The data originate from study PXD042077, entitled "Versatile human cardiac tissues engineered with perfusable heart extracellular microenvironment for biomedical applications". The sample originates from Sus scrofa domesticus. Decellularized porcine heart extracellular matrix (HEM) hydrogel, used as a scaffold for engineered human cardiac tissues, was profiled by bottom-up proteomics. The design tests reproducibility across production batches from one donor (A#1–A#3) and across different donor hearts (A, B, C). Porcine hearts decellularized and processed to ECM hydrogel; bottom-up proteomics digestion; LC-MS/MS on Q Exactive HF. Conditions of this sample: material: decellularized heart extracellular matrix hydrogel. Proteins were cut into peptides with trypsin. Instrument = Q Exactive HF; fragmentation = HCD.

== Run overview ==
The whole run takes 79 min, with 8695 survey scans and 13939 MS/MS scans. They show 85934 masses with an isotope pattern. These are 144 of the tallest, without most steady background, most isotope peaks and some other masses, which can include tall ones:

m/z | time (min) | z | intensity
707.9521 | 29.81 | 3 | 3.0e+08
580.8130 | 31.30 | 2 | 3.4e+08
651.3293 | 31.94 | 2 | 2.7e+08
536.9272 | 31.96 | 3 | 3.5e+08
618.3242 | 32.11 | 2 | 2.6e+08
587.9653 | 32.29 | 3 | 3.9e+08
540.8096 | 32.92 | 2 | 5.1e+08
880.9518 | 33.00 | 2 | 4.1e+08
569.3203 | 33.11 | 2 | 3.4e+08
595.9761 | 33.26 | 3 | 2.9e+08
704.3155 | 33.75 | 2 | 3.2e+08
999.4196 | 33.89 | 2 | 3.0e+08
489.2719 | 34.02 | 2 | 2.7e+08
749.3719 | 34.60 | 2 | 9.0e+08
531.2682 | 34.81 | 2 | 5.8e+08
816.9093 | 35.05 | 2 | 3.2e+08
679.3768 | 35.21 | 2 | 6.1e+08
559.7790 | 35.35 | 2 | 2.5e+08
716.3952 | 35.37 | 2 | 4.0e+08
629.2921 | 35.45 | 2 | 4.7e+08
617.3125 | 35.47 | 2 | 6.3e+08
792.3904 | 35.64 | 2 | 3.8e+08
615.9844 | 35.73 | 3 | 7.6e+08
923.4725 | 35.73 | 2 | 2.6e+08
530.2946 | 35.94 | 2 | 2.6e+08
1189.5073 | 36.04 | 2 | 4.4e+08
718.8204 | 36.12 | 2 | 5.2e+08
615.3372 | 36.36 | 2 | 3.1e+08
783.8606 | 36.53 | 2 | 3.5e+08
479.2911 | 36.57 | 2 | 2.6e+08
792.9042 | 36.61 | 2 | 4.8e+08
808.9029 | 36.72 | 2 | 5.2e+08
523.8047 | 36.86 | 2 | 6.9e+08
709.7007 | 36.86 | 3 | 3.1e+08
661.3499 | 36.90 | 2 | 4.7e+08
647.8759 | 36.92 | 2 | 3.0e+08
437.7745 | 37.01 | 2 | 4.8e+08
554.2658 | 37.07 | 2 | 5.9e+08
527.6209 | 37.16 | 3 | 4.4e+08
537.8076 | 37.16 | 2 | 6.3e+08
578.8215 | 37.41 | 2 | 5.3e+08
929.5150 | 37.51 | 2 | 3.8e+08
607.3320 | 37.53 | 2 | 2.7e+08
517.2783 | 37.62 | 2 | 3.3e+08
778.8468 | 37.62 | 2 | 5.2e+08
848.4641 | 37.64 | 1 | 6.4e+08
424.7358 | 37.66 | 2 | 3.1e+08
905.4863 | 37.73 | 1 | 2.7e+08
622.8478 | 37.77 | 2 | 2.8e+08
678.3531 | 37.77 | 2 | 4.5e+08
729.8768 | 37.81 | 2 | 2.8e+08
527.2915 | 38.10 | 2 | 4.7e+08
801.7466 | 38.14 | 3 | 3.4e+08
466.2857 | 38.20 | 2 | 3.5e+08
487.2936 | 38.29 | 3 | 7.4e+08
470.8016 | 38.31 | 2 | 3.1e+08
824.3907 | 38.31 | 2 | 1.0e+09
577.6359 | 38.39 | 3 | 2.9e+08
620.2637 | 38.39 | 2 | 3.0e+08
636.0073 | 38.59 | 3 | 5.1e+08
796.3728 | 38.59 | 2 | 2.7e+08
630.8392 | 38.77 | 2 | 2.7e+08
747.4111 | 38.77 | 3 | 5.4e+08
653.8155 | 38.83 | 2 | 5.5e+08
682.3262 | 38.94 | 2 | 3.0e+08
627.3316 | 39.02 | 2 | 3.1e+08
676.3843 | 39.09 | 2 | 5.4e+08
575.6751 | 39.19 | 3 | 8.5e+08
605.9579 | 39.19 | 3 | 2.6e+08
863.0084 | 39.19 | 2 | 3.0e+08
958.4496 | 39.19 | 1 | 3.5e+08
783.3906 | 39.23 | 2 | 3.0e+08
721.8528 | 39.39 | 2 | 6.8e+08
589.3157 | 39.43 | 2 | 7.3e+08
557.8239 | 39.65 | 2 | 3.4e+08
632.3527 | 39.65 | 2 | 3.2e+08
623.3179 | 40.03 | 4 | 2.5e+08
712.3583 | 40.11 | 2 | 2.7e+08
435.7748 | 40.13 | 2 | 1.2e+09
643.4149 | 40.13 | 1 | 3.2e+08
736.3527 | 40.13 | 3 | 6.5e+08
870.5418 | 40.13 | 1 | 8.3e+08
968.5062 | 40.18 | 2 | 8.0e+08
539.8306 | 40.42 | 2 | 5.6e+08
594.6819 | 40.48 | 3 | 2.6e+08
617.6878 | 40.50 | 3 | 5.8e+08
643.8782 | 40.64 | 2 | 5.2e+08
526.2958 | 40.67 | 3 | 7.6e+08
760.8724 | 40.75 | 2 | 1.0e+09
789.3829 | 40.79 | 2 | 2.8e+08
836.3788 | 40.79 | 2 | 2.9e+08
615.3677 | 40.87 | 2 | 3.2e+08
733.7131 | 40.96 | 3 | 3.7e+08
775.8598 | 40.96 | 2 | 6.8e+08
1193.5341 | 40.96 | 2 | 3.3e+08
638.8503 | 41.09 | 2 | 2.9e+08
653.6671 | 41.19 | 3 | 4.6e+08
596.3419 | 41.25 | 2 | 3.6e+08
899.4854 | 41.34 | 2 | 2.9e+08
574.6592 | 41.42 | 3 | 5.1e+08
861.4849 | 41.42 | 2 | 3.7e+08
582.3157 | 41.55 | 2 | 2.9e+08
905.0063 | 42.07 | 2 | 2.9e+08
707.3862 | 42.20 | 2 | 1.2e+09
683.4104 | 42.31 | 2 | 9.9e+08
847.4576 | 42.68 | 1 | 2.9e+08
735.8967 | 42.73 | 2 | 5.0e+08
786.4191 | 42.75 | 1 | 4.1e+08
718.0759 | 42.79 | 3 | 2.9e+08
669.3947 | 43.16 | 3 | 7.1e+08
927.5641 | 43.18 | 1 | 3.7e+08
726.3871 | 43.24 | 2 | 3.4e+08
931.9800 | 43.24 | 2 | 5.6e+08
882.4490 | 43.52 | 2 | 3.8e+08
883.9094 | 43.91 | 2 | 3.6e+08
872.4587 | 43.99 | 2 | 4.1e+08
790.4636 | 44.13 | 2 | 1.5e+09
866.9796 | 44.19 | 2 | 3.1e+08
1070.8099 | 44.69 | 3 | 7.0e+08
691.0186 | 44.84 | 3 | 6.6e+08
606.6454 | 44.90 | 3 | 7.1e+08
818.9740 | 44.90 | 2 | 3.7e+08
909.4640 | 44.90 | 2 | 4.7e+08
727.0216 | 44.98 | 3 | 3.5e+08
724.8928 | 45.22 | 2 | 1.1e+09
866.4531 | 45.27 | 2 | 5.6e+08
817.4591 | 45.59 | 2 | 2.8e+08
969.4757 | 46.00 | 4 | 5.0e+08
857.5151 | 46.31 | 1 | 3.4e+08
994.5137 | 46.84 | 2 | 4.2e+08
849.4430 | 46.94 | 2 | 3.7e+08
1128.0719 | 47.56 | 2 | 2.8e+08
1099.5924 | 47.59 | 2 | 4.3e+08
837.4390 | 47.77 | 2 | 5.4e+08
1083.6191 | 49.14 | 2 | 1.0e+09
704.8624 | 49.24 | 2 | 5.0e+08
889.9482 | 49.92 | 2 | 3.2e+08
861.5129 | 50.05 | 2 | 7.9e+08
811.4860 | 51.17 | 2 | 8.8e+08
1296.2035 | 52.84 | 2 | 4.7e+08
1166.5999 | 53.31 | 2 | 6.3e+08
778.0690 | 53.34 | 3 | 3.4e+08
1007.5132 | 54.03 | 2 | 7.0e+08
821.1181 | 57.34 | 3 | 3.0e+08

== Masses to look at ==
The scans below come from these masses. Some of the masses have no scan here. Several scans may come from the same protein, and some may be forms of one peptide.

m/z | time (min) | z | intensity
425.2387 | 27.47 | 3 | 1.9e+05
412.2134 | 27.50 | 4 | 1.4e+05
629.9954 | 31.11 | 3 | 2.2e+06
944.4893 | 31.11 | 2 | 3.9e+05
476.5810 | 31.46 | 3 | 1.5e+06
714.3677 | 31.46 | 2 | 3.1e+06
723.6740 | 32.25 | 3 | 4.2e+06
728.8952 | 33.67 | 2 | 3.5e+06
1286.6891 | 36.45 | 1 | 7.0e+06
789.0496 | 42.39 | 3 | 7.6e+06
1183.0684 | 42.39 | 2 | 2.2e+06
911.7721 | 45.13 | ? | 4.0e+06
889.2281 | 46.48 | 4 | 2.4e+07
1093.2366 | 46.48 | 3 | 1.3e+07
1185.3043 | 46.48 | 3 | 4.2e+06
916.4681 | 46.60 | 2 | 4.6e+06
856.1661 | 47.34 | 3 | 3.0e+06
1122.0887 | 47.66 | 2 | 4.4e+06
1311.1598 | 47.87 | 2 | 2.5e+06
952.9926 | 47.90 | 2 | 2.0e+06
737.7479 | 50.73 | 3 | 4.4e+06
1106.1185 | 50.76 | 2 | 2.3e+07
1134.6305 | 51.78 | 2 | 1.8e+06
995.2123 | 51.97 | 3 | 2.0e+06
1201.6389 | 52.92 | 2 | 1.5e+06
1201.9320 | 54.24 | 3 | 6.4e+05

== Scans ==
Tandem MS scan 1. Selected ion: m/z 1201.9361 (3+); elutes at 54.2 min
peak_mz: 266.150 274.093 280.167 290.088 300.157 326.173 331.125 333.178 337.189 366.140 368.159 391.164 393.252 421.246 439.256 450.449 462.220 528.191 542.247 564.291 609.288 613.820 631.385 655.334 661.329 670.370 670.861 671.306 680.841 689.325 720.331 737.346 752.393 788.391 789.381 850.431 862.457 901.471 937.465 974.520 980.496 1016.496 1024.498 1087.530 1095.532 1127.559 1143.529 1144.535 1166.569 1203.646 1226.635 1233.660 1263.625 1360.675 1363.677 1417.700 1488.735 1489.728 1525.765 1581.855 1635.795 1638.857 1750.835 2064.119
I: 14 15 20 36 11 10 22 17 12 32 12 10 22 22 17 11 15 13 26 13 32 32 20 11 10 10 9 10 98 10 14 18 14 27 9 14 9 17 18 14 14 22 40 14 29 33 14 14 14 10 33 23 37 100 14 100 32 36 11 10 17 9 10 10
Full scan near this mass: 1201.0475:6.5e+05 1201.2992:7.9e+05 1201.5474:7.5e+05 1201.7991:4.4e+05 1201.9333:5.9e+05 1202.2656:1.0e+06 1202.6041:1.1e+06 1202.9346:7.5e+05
Possible sequences:
1. EPVLPLSEDFVLDALSQDFAGPPAASSLQFEDAK	0.99
Matched peaks: 266.150 = int PPA, 300.157 = int LDA, 326.173 = b3, 331.125 = int SQD, 333.178 = y3, 337.189 = int PPAA, 391.164 = int QDF, 421.246 = b4-H2O, 439.256 = b4, 462.220 = y4, 542.247 = int PLSED, 609.288 = y5, 631.385 = b6-H2O, 680.841 = y13(2+), 737.346 = y6, 850.431 = y7, 937.465 = y8, 980.496 = b9, 1024.498 = y9, 1095.532 = y10, 1127.559 = b10, 1166.569 = y11, 1226.635 = b11, 1263.625 = y12, 1360.675 = y13, 1417.700 = y14, 1488.735 = y15, 1489.728 = y15 13C, 1635.795 = y16, 1638.857 = b15, 1750.835 = y17

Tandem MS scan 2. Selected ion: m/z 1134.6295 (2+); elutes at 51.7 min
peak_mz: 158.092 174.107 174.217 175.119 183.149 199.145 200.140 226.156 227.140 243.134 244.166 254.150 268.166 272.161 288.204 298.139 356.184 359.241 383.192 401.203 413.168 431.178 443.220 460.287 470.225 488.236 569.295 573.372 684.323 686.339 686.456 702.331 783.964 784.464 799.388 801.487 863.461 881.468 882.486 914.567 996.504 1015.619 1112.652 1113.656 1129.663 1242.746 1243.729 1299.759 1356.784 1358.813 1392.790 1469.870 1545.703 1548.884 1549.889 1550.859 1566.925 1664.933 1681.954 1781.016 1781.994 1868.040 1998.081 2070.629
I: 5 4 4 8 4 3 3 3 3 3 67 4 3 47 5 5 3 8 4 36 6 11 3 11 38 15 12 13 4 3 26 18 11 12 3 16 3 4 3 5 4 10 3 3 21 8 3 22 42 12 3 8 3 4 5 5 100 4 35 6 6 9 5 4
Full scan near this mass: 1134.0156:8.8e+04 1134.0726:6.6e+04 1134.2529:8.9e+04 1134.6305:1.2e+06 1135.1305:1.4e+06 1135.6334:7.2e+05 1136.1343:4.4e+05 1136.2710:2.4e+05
Possible sequences:
1. [+57.0215]-TLESVDPLGGLNTIDILTAIR	0.70
Matched peaks: 158.092 = y1-NH3, 175.119 = y1, 243.134 = int LE, 244.166 = a2, 254.150 = b2-H2O, 268.166 = int PLG, 272.161 = b2, 288.204 = y2, 359.241 = y3, 383.192 = b3-H2O, 401.203 = b3, 431.178 = int ESVD, 460.287 = y4, 470.225 = b4-H2O, 488.236 = b4, 569.295 = b5-H2O, 573.372 = y5, 684.323 = b6-H2O, 686.456 = y6, 702.331 = b6, 783.964 = y15(2+), 784.464 = y7-NH3, 799.388 = b7, 801.487 = y7, 914.567 = y8, 1015.619 = y9, 1129.663 = y10, 1242.746 = y11, 1299.759 = y12, 1356.784 = y13, 1469.870 = y14, 1549.889 = y15-NH3, 1566.925 = y15, 1664.933 = y16-NH3, 1681.954 = y16, 1781.016 = y17, 1868.040 = y18

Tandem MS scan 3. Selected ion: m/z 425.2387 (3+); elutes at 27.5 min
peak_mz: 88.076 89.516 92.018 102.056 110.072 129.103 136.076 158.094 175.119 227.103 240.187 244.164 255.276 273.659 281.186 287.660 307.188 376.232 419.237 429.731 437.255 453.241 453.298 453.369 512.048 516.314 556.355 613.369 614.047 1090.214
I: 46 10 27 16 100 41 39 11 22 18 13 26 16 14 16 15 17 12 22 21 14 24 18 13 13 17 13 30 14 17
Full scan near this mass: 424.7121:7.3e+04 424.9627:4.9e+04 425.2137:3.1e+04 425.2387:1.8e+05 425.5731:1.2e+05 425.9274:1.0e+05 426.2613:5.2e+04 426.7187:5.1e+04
Possible sequences:
1. HLVSHSPVLER	0.99
Matched peaks: 102.056 = imm. E, 110.072 = imm. H, 158.094 = y1-NH3, 175.119 = y1, 287.660 = b5(2+), 307.188 = y5(2+), 419.237 = y7(2+), 437.255 = b4, 516.314 = y4, 613.369 = y5

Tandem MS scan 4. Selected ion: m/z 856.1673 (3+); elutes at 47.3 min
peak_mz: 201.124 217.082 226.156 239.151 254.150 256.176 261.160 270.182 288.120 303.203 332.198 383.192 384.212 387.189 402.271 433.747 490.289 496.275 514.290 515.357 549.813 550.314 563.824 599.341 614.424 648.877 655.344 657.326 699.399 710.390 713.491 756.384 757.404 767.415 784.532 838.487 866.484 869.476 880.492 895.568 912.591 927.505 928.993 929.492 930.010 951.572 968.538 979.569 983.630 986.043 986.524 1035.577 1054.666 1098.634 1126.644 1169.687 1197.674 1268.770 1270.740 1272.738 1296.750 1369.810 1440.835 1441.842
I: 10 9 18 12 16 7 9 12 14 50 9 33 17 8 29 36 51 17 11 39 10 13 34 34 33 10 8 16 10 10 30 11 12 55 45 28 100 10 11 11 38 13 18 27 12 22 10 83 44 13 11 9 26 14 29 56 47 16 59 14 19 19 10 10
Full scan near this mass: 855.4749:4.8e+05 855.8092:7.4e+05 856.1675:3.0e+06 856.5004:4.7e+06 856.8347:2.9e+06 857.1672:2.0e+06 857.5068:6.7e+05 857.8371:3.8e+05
Possible sequences:
1. VRPASAGAGVLFAVTDAAQAVVLVGVK	0.99
Matched peaks: 201.124 = int VT, 217.082 = int TD, 239.151 = b2-NH3, 256.176 = b2, 261.160 = int LF, 270.182 = int GVL, 288.120 = int TDA, 303.203 = y3, 332.198 = int LFA, 384.212 = b9(2+), 387.189 = int AVTD, 402.271 = y4, 433.747 = b10(2+), 490.289 = b11(2+), 515.357 = y5, 563.824 = b12(2+), 599.341 = b13(2+), 614.424 = y6, 648.877 = b14(2+), 699.399 = b15(2+), 710.390 = b8, 713.491 = y7, 767.415 = b9, 784.532 = y8, 838.487 = a10, 866.484 = b10, 895.568 = y9-NH3, 912.591 = y9, 927.505 = b20(2+), 951.572 = a11, 979.569 = b11, 983.630 = y10, 1054.666 = y11, 1098.634 = y24-H2O(2+), 1126.644 = b12, 1169.687 = y12, 1197.674 = b13, 1270.740 = y13, 1296.750 = b14, 1369.810 = y14, 1440.835 = y15, 1441.842 = y15 13C

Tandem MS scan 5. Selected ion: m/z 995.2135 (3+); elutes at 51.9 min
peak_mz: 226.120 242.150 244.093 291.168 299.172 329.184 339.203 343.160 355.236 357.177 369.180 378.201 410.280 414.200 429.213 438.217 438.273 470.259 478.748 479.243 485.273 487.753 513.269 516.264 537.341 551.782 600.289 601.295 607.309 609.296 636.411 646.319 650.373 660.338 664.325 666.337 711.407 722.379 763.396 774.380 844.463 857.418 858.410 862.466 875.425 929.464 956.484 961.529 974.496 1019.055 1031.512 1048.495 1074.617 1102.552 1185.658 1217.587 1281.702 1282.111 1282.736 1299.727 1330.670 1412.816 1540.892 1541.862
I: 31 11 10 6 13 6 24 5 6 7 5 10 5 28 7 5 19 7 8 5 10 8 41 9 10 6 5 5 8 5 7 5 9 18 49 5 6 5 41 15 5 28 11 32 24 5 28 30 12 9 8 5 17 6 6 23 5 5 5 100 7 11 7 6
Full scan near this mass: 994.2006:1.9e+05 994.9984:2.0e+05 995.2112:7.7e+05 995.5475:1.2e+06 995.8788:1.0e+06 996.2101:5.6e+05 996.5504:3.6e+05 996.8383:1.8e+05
Possible sequences:
1. [+57.0215]-LQDVFNTVGADIIQLPQIVVVGTQSSGK	0.70
Matched peaks: 226.120 = int PQ, 242.150 = int IQ, 244.093 = int QD, 291.168 = y3, 299.172 = b2, 329.184 = int TVGA, 339.203 = int QLP, 343.160 = int QDV, 355.236 = int IIQ, 357.177 = int GADI, 378.201 = y4, 414.200 = b3, 438.273 = int PQIV, 470.259 = int DIIQ, 485.273 = a4, 513.269 = b4, 537.341 = int PQIVV, 607.309 = y6, 636.411 = int PQIVVV, 646.319 = y7-H2O, 650.373 = y13(2+), 660.338 = b5, 664.325 = y7, 763.396 = y8, 774.380 = b6, 844.463 = y9-H2O, 857.418 = b7-H2O, 858.410 = b7-NH3, 862.466 = y9, 875.425 = b7, 956.484 = b8-H2O, 961.529 = y10, 974.496 = b8, 1031.512 = b9, 1074.617 = y11, 1102.552 = b10, 1185.658 = y12-NH3, 1217.587 = b11, 1281.702 = y13-H2O, 1299.727 = y13, 1330.670 = b12, 1412.816 = y14, 1540.892 = y15

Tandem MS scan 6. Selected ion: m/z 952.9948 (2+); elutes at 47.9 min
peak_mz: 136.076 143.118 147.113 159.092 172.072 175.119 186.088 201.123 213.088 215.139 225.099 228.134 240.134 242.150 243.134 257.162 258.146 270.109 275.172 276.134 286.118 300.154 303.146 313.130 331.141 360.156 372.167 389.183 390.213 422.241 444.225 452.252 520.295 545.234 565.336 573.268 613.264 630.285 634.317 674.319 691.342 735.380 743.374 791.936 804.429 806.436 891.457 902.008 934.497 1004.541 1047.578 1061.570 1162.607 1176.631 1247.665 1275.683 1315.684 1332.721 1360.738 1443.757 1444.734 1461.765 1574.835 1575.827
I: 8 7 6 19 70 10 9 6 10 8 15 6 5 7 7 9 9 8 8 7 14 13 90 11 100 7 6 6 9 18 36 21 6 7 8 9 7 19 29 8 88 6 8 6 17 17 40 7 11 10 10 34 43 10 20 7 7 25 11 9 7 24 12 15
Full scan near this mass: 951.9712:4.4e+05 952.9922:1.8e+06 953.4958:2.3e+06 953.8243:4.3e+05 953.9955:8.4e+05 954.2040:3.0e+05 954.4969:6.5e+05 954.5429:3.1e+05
Possible sequences:
1. [+57.0215]-SWIEGLTGLSIGPDFQK	0.70
Matched peaks: 147.113 = y1, 159.092 = imm. W, 201.123 = int LS, 213.088 = int PD, 215.139 = int LT, 243.134 = int IE, 257.162 = y2-H2O, 258.146 = y2-NH3, 270.109 = int GPD, 275.172 = y2, 276.134 = int FQ, 300.154 = int IEG, 303.146 = a2, 313.130 = b2-H2O, 331.141 = b2, 360.156 = int PDF, 422.241 = y3, 444.225 = b3, 573.268 = b4, 630.285 = b5, 634.317 = y5, 674.319 = y6-NH3, 691.342 = y6, 743.374 = b6, 804.429 = y7, 891.457 = y8, 1004.541 = y9, 1061.570 = y10, 1162.607 = y11, 1275.683 = y12, 1315.684 = y13-NH3, 1332.721 = y13, 1443.757 = y14-H2O, 1444.734 = y14-NH3, 1461.765 = y14, 1574.835 = y15, 1575.827 = y15 13C

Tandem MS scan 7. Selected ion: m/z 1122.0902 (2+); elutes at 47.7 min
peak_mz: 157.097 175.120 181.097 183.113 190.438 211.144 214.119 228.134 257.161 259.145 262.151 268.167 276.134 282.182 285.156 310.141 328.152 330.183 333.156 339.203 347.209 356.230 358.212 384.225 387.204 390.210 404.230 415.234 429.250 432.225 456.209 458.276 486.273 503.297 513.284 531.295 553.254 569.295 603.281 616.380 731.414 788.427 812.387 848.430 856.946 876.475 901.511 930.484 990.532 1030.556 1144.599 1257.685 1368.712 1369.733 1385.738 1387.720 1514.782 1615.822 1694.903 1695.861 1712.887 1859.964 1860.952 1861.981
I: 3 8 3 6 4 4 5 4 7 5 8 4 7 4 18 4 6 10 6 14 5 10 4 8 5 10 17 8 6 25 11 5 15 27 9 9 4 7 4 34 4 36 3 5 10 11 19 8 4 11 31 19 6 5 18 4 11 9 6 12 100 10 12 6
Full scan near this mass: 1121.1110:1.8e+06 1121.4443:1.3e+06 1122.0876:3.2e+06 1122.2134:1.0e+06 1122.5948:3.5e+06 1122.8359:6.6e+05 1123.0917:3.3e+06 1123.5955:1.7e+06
Possible sequences:
1. VGVGAFPTEQINEIGDLLQSR	0.99
Matched peaks: 157.097 = b2, 175.120 = y1, 214.119 = int GVG, 228.134 = int IN, 262.151 = y2, 276.134 = int GAF, 285.156 = int GVGA, 310.141 = int PTE-H2O, 328.152 = int PTE, 356.230 = a5, 384.225 = b5, 390.210 = y3, 456.209 = int PTEQ, 486.273 = y4-NH3, 503.297 = y4, 513.284 = b6-H2O, 531.295 = b6, 569.295 = int PTEQI, 616.380 = y5, 731.414 = y6, 788.427 = y7, 848.430 = y15-NH3(2+), 856.946 = y15(2+), 901.511 = y8, 930.484 = y16(2+), 1030.556 = y9, 1144.599 = y10, 1257.685 = y11, 1368.712 = y12-NH3, 1385.738 = y12, 1514.782 = y13, 1615.822 = y14, 1695.861 = y15-NH3, 1712.887 = y15, 1859.964 = y16, 1860.952 = y16 13C

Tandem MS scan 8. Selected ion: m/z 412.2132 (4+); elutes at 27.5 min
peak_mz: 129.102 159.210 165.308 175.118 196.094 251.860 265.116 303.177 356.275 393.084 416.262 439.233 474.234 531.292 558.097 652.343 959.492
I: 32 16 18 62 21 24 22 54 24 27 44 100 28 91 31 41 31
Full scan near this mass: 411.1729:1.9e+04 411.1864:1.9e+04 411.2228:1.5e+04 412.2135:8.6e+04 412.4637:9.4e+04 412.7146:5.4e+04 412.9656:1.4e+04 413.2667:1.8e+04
Possible sequences: not identified

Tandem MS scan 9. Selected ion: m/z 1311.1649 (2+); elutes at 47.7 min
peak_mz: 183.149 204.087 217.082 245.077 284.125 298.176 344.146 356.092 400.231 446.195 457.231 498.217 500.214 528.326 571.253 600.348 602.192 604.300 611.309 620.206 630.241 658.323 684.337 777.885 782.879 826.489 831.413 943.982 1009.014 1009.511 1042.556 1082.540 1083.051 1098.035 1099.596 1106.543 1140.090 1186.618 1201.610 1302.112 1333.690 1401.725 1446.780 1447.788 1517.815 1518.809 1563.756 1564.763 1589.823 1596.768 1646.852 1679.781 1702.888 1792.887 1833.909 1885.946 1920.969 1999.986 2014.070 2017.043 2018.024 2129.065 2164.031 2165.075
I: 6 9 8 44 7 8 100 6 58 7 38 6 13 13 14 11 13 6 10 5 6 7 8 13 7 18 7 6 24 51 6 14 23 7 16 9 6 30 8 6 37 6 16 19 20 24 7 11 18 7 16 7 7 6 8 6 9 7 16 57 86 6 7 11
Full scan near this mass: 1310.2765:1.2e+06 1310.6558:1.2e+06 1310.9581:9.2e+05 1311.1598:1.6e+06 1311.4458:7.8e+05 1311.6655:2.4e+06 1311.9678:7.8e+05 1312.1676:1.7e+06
Possible sequences:
1. DEVLFPSWEALFSGSEGQLKPGAR at M+1	0.99
Matched peaks: 217.082 = a2, 245.077 = b2, 344.146 = b3, 400.231 = y4, 457.231 = b4, 500.214 = int PSWE, 528.326 = y5, 571.253 = int PSWEA, 604.300 = b5, 684.337 = int PSWEAL, 826.489 = y8, 1009.014 = y19(2+), 1009.511 = y19(2+) 13C, 1042.556 = y10, 1082.540 = y20(2+), 1099.596 = y11, 1186.618 = y12, 1333.690 = y13, 1446.780 = y14, 1447.788 = y14 13C, 1517.815 = y15, 1518.809 = y15 13C, 1646.852 = y16, 1999.986 = y19-NH3

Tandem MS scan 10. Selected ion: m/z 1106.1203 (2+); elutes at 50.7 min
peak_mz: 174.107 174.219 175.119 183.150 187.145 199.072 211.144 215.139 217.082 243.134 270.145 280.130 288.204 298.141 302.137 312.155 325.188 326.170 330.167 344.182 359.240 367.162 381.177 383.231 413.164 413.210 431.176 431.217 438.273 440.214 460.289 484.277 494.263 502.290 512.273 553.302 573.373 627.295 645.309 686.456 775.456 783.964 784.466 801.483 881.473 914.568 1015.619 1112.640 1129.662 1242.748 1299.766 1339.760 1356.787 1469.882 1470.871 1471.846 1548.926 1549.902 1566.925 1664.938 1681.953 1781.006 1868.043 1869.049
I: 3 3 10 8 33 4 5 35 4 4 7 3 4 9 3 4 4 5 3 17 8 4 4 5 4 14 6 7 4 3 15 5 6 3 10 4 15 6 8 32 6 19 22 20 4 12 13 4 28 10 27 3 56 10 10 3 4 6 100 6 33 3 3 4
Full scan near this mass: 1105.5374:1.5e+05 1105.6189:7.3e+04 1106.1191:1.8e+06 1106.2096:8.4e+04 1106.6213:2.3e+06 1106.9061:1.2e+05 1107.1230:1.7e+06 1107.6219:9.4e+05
Possible sequences:
1. TLESVDPLGGLNTIDILTAIR	0.99
Matched peaks: 175.119 = y1, 183.150 = int PL-CO, 187.145 = a2, 199.072 = int ES-H2O, 211.144 = int PL, 215.139 = b2, 217.082 = int ES, 243.134 = int LE, 288.204 = y2, 302.137 = int SVD, 312.155 = int VDP, 325.188 = int PLGG, 326.170 = b3-H2O, 330.167 = int LES, 344.182 = b3, 359.240 = y3, 431.176 = int ESVD, 431.217 = b4, 438.273 = int PLGGL, 460.289 = y4, 512.273 = b5-H2O, 573.373 = y5, 627.295 = b6-H2O, 645.309 = b6, 686.456 = y6, 775.456 = y15-NH3(2+), 783.964 = y15(2+), 784.466 = y15(2+) 13C, 801.483 = y7, 914.568 = y8, 1015.619 = y9, 1112.640 = y10-NH3, 1129.662 = y10, 1242.748 = y11, 1299.766 = y12, 1339.760 = y13-NH3, 1356.787 = y13, 1469.882 = y14, 1548.926 = y15-H2O, 1549.902 = y15-NH3, 1566.925 = y15, 1664.938 = y16-NH3, 1681.953 = y16, 1781.006 = y17, 1868.043 = y18, 1869.049 = y18 13C

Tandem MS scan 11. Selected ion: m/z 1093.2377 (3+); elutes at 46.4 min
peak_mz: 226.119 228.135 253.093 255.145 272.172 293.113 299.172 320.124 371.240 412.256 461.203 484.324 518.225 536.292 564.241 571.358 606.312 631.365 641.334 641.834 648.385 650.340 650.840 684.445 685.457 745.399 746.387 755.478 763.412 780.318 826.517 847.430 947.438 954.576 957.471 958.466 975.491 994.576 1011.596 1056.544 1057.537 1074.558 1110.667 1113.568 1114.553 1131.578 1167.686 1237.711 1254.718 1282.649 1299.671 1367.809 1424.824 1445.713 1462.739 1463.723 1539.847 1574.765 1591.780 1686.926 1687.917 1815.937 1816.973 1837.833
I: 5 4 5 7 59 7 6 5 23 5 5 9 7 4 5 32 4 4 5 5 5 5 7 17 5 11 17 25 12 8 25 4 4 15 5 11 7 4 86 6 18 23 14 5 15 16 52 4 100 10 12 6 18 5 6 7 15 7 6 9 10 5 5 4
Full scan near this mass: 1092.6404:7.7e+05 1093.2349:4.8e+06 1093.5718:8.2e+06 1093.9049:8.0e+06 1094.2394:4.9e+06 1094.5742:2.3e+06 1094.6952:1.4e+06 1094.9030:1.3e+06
Possible sequences:
1. QVALVHDPDVGPAYEFDGISGVGQAALSLVPR	0.99
Matched peaks: 226.119 = int GPA, 228.135 = b2, 253.093 = int HD, 255.145 = y2-NH3, 272.172 = y2, 293.113 = int YE, 299.172 = b3, 320.124 = int FDG, 371.240 = y3, 412.256 = b4, 461.203 = int PAYE, 484.324 = y4, 571.358 = y5, 606.312 = b12-NH3(2+), 641.334 = b13-H2O(2+), 641.834 = b13-H2O(2+) 13C, 648.385 = b6, 650.340 = b13(2+), 650.840 = b13(2+) 13C, 684.445 = y6, 745.399 = b7-H2O, 746.387 = b7-NH3, 755.478 = y7, 763.412 = b7, 826.517 = y8, 947.438 = b18-NH3(2+), 954.576 = y9, 957.471 = b9-H2O, 958.466 = b9-NH3, 975.491 = b9, 994.576 = y10-NH3, 1011.596 = y10, 1056.544 = b10-H2O, 1057.537 = b10-NH3, 1074.558 = b10, 1110.667 = y11, 1113.568 = b11-H2O, 1114.553 = b11-NH3, 1131.578 = b11, 1167.686 = y12, 1254.718 = y13, 1282.649 = b13-NH3, 1299.671 = b13, 1367.809 = y14, 1424.824 = y15, 1445.713 = b14-NH3, 1462.739 = b14, 1539.847 = y16, 1574.765 = b15-NH3, 1591.780 = b15, 1686.926 = y17, 1687.917 = y17 13C

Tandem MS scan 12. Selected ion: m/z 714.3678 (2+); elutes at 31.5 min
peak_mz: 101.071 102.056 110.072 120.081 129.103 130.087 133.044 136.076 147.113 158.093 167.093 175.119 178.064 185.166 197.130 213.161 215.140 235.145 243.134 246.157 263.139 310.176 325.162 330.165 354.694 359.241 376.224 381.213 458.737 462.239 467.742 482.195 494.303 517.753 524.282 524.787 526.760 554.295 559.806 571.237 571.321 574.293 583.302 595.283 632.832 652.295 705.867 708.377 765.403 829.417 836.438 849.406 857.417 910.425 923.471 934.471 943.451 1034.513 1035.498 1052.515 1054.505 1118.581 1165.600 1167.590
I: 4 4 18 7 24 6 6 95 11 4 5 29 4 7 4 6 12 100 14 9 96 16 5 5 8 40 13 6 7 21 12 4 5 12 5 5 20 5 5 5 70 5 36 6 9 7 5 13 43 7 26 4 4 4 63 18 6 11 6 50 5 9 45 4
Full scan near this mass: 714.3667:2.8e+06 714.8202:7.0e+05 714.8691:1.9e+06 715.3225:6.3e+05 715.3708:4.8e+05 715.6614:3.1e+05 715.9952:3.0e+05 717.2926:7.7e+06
Possible sequences:
1. YVIESAGHPDLAR	0.99
Matched peaks: 102.056 = imm. E, 110.072 = imm. H, 136.076 = imm. Y, 158.093 = y1-NH3, 175.119 = y1, 185.166 = int VI-CO, 213.161 = int VI, 215.140 = int IE-CO, 235.145 = a2, 243.134 = int IE, 246.157 = y2, 263.139 = b2, 330.165 = int IES, 354.694 = y6(2+), 359.241 = y3, 376.224 = b3, 462.239 = y9(2+), 517.753 = y10-H2O(2+), 526.760 = y10(2+), 554.295 = y5-NH3, 571.321 = y5, 574.293 = b5-H2O, 583.302 = y11(2+), 632.832 = y12(2+), 708.377 = y6, 765.403 = y7, 829.417 = a8, 836.438 = y8, 857.417 = b8, 923.471 = y9, 1034.513 = y10-H2O, 1052.515 = y10, 1165.600 = y11

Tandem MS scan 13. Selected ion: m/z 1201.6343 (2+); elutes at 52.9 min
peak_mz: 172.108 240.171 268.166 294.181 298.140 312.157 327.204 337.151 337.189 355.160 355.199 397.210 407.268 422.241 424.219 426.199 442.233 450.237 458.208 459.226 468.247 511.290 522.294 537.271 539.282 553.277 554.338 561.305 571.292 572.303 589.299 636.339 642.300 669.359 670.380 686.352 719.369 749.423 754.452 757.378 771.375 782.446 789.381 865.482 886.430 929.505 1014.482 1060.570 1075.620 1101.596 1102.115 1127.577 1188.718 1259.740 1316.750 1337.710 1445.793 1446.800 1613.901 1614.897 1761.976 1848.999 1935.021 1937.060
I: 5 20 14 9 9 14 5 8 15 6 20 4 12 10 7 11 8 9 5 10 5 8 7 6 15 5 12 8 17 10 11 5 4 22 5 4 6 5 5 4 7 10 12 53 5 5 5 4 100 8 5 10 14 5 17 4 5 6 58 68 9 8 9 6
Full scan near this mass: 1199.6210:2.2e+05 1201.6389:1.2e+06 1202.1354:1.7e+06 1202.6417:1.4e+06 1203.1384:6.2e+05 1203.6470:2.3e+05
Possible sequences:
1. EAPGISSFPAEGAIPLPVDFLFK	0.99
Matched peaks: 268.166 = int PGI, 294.181 = y2, 298.140 = b3, 312.157 = int PVD, 337.151 = b4-H2O, 355.160 = b4, 355.199 = int PGIS, 407.268 = y3, 426.199 = int PAEGA, 442.233 = int PGISS, 450.237 = b5-H2O, 459.226 = int PVDF, 468.247 = b5, 522.294 = int PLPVD, 537.271 = b6-H2O, 539.282 = int PAEGAI, 554.338 = y4, 589.299 = int PGISSF, 642.300 = b7, 669.359 = y5, 771.375 = b8-H2O, 789.381 = b8, 865.482 = y7, 886.430 = b9, 1075.620 = y9, 1101.596 = y21(2+), 1188.718 = y10, 1259.740 = y11, 1316.750 = y12, 1445.793 = y13, 1446.800 = y13 13C, 1613.901 = y15, 1614.897 = y15 13C, 1935.021 = y18

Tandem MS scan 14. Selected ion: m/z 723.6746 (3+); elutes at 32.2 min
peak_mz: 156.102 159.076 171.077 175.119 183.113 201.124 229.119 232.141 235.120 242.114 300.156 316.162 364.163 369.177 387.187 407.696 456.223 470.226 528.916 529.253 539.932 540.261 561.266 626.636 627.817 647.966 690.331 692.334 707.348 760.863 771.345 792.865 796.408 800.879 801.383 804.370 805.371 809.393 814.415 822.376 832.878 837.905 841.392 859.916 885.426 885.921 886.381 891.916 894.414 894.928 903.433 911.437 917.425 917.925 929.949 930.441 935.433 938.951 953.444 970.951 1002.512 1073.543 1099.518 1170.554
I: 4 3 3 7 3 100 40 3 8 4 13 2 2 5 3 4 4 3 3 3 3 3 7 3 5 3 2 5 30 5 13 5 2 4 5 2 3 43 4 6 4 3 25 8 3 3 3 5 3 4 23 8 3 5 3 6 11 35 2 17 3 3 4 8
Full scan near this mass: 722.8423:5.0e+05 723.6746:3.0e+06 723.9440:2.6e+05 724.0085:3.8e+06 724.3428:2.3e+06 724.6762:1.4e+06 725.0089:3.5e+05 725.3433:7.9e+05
Possible sequences: no peptide assigned

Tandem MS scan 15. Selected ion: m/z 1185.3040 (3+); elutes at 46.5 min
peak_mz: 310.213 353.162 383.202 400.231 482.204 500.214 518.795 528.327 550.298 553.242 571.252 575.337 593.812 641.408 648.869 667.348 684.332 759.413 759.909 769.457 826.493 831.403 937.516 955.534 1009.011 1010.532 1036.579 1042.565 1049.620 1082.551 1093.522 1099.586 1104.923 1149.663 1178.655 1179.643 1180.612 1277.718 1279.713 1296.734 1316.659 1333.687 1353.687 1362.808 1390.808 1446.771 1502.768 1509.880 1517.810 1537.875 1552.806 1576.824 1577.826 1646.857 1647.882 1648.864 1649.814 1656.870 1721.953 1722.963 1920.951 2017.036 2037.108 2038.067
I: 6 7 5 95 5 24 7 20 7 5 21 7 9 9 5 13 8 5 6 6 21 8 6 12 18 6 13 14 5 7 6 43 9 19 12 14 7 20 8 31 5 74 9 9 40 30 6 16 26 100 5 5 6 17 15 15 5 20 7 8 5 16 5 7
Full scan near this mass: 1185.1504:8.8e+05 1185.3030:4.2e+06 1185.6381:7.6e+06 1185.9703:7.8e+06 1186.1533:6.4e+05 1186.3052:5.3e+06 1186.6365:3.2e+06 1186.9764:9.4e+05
Possible sequences:
1. AAVPIVNLRDEVLFPSWEALFSGSEGQLKPGAR	0.99
Matched peaks: 310.213 = int VPI, 383.202 = y4-NH3, 400.231 = y4, 500.214 = int PSWE, 528.327 = y5, 550.298 = y11(2+), 571.252 = int PSWEA, 593.812 = y12(2+), 641.408 = y6, 667.348 = y13(2+), 684.332 = int PSWEAL, 759.413 = y15(2+), 759.909 = y15(2+) 13C, 826.493 = y8, 937.516 = y9-H2O, 955.534 = y9, 1009.011 = y19(2+), 1010.532 = b18-NH3(2+), 1042.565 = y10, 1049.620 = b10, 1082.551 = y20(2+), 1099.586 = y11, 1104.923 = y30(3+), 1178.655 = b11, 1277.718 = b12, 1316.659 = y13-NH3, 1333.687 = y13, 1362.808 = a13, 1390.808 = b13, 1446.771 = y14, 1509.880 = a14, 1517.810 = y15, 1537.875 = b14, 1577.826 = b29(2+), 1646.857 = y16, 1647.882 = y30-H2O(2+), 1656.870 = y30(2+), 1721.953 = b16, 1722.963 = b16 13C, 2017.036 = y19

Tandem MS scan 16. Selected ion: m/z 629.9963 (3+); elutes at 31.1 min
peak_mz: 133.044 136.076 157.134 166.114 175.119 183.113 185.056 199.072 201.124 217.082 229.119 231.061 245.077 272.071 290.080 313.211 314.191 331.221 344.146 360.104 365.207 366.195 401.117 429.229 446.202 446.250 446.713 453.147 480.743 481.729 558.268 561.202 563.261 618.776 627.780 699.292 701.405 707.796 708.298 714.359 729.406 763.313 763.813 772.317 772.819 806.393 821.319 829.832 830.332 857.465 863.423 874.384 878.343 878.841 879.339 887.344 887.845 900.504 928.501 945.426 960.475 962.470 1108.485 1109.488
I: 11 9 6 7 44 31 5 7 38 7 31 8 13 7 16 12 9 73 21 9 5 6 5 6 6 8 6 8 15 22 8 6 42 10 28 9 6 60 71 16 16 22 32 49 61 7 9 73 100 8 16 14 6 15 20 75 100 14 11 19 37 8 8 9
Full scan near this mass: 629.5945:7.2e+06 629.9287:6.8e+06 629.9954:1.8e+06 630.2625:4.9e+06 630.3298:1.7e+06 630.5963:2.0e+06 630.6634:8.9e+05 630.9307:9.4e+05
Possible sequences:
1. TARPFGVQAPGSTSQVER	0.90
Matched peaks: 175.119 = y1, 365.207 = b7(2+), 480.743 = y9(2+), 701.405 = a7, 729.406 = b7, 857.465 = b8, 863.423 = y8, 900.504 = a9, 928.501 = b9, 960.475 = y9

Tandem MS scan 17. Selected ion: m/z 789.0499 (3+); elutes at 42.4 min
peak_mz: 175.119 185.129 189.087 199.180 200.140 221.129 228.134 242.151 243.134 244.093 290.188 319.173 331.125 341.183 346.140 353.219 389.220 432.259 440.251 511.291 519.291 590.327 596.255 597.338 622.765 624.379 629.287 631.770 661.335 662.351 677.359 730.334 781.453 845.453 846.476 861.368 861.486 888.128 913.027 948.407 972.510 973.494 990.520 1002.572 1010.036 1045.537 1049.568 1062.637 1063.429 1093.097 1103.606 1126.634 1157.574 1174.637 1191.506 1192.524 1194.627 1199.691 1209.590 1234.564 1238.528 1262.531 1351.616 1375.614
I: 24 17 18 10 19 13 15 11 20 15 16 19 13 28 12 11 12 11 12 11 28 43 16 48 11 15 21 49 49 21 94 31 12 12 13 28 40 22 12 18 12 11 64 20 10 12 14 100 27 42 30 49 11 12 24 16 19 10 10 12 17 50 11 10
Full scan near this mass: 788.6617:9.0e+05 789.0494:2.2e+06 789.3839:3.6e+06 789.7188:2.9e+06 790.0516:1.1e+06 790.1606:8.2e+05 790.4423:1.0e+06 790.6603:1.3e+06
Possible sequences:
1. RVEEDTMSDQALEALSASLGSR	0.99
Matched peaks: 175.119 = y1, 185.129 = int AL, 243.134 = int LE, 244.093 = int DQ, 319.173 = y3, 331.125 = int SDQ, 432.259 = y4, 519.291 = y5, 590.327 = y6, 596.255 = b10(2+), 622.765 = b11-H2O(2+), 629.287 = b5, 631.770 = b11(2+), 677.359 = y7, 730.334 = b6, 861.368 = b7, 861.486 = y9, 948.407 = b8, 972.510 = y10-H2O, 973.494 = y10-NH3, 990.520 = y10, 1063.429 = b9, 1103.606 = y11, 1174.637 = y12, 1191.506 = b10, 1262.531 = b11, 1375.614 = b12

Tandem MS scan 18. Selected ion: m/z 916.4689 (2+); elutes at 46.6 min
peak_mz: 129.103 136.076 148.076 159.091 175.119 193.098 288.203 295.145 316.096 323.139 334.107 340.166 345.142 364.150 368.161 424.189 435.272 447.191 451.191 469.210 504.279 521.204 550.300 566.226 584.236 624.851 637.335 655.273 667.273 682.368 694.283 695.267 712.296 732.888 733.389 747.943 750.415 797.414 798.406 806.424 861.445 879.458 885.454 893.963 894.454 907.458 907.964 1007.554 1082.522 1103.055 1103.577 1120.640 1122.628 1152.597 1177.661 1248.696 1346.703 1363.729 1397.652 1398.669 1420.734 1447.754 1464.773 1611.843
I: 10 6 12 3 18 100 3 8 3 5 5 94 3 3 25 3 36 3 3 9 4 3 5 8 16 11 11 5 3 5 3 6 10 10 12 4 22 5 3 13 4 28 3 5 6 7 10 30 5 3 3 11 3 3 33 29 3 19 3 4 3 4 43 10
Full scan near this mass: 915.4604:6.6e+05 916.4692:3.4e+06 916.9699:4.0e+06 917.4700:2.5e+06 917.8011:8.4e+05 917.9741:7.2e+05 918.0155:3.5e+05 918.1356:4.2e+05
Possible sequences:
1. [+57.0215]-YFTDAGLKELSDFLR	0.80
Matched peaks: 136.076 = imm. Y, 175.119 = y1, 193.098 = a1, 288.203 = y2, 340.166 = a2, 345.142 = int TDAG, 364.150 = int FTD, 368.161 = b2, 435.272 = y3, 469.210 = b3, 504.279 = y8(2+), 550.300 = y4, 566.226 = b4-H2O, 584.236 = b4, 624.851 = y11(2+), 637.335 = y5, 655.273 = b5, 682.368 = y12(2+), 694.283 = b6-H2O, 712.296 = b6, 732.888 = y13(2+), 733.389 = y6-NH3, 750.415 = y6, 797.414 = y14-H2O(2+), 806.424 = y14(2+), 861.445 = y7-H2O, 879.458 = y7, 907.458 = precursor-H2O(2+), 907.964 = precursor-H2O(2+) 13C, 1007.554 = y8, 1082.522 = b9, 1120.640 = y9, 1177.661 = y10, 1248.696 = y11, 1346.703 = y12-NH3, 1363.729 = y12, 1397.652 = b12, 1447.754 = y13-NH3, 1464.773 = y13, 1611.843 = y14

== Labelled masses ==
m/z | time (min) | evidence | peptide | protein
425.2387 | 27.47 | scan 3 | HLVSHSPVLER | Synaptopodin (A0A8D1PNB7)
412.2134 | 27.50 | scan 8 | unassigned | -
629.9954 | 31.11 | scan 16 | TARPFGVQAPGSTSQVER | Synaptopodin (A0A8D1PNB7)
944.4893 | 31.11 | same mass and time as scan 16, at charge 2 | TARPFGVQAPGSTSQVER | Synaptopodin (A0A8D1PNB7)
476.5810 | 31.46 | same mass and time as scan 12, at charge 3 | YVIESAGHPDLAR | Synaptopodin (A0A8D1PNB7)
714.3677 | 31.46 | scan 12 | YVIESAGHPDLAR | Synaptopodin (A0A8D1PNB7)
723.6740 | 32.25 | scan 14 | unassigned | -
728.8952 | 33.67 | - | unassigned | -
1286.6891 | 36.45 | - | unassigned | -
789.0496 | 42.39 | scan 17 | RVEEDTMSDQALEALSASLGSR | CAST
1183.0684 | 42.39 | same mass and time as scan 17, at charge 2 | RVEEDTMSDQALEALSASLGSR | CAST
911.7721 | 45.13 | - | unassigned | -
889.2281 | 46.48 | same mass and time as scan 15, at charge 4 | AAVPIVNLRDEVLFPSWEALFSGSEGQLKPGAR | COL18A1
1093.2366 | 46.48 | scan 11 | QVALVHDPDVGPAYEFDGISGVGQAALSLVPR | COL18A1
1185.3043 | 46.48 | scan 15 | AAVPIVNLRDEVLFPSWEALFSGSEGQLKPGAR | COL18A1
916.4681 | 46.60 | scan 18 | [+57.0215]-YFTDAGLKELSDFLR (uncertain) | BZW2, if the peptide is right
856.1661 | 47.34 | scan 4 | VRPASAGAGVLFAVTDAAQAVVLVGVK | COL18A1
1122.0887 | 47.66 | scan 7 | VGVGAFPTEQINEIGDLLQSR | ADSSL1
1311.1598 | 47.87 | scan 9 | DEVLFPSWEALFSGSEGQLKPGAR at M+1 | COL18A1
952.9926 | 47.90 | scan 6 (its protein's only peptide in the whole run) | [+57.0215]-SWIEGLTGLSIGPDFQK (uncertain) | CNN2, if the peptide is right (rests on one peptide)
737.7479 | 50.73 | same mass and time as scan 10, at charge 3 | TLESVDPLGGLNTIDILTAIR | Dynamin-1-like protein (A0A4X1VVA7)
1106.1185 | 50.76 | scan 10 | TLESVDPLGGLNTIDILTAIR | Dynamin-1-like protein (A0A4X1VVA7)
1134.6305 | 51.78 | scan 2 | [+57.0215]-TLESVDPLGGLNTIDILTAIR (uncertain) | Dynamin-1-like protein (A0A4X1VVA7), if the peptide is right
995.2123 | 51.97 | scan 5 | [+57.0215]-LQDVFNTVGADIIQLPQIVVVGTQSSGK (uncertain) | Dynamin-1-like protein (A0A4X1VVA7), if the peptide is right
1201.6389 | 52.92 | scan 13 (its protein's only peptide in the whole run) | EAPGISSFPAEGAIPLPVDFLFK | MAPT (rests on one peptide)
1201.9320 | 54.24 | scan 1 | EPVLPLSEDFVLDALSQDFAGPPAASSLQFEDAK | a variant or close relative of CAST

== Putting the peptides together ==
- Scans 1 and 17: 2 peptides of Calpastatin (CAST, P12675) or of its close relatives.
- Scans 3, 12 and 16: 3 peptides of Synaptopodin (A0A8D1PNB7). These scans cover residues 604-621, 652-662 and 860-872 of its 1246 residues.
- Scans 4, 9, 11 and 15: 4 peptides of Collagen alpha-1(XVIII) chain (COL18A1, A0A286ZIL9). These scans cover residues 480-511, 523-549 and 1638-1670 of its 1755 residues.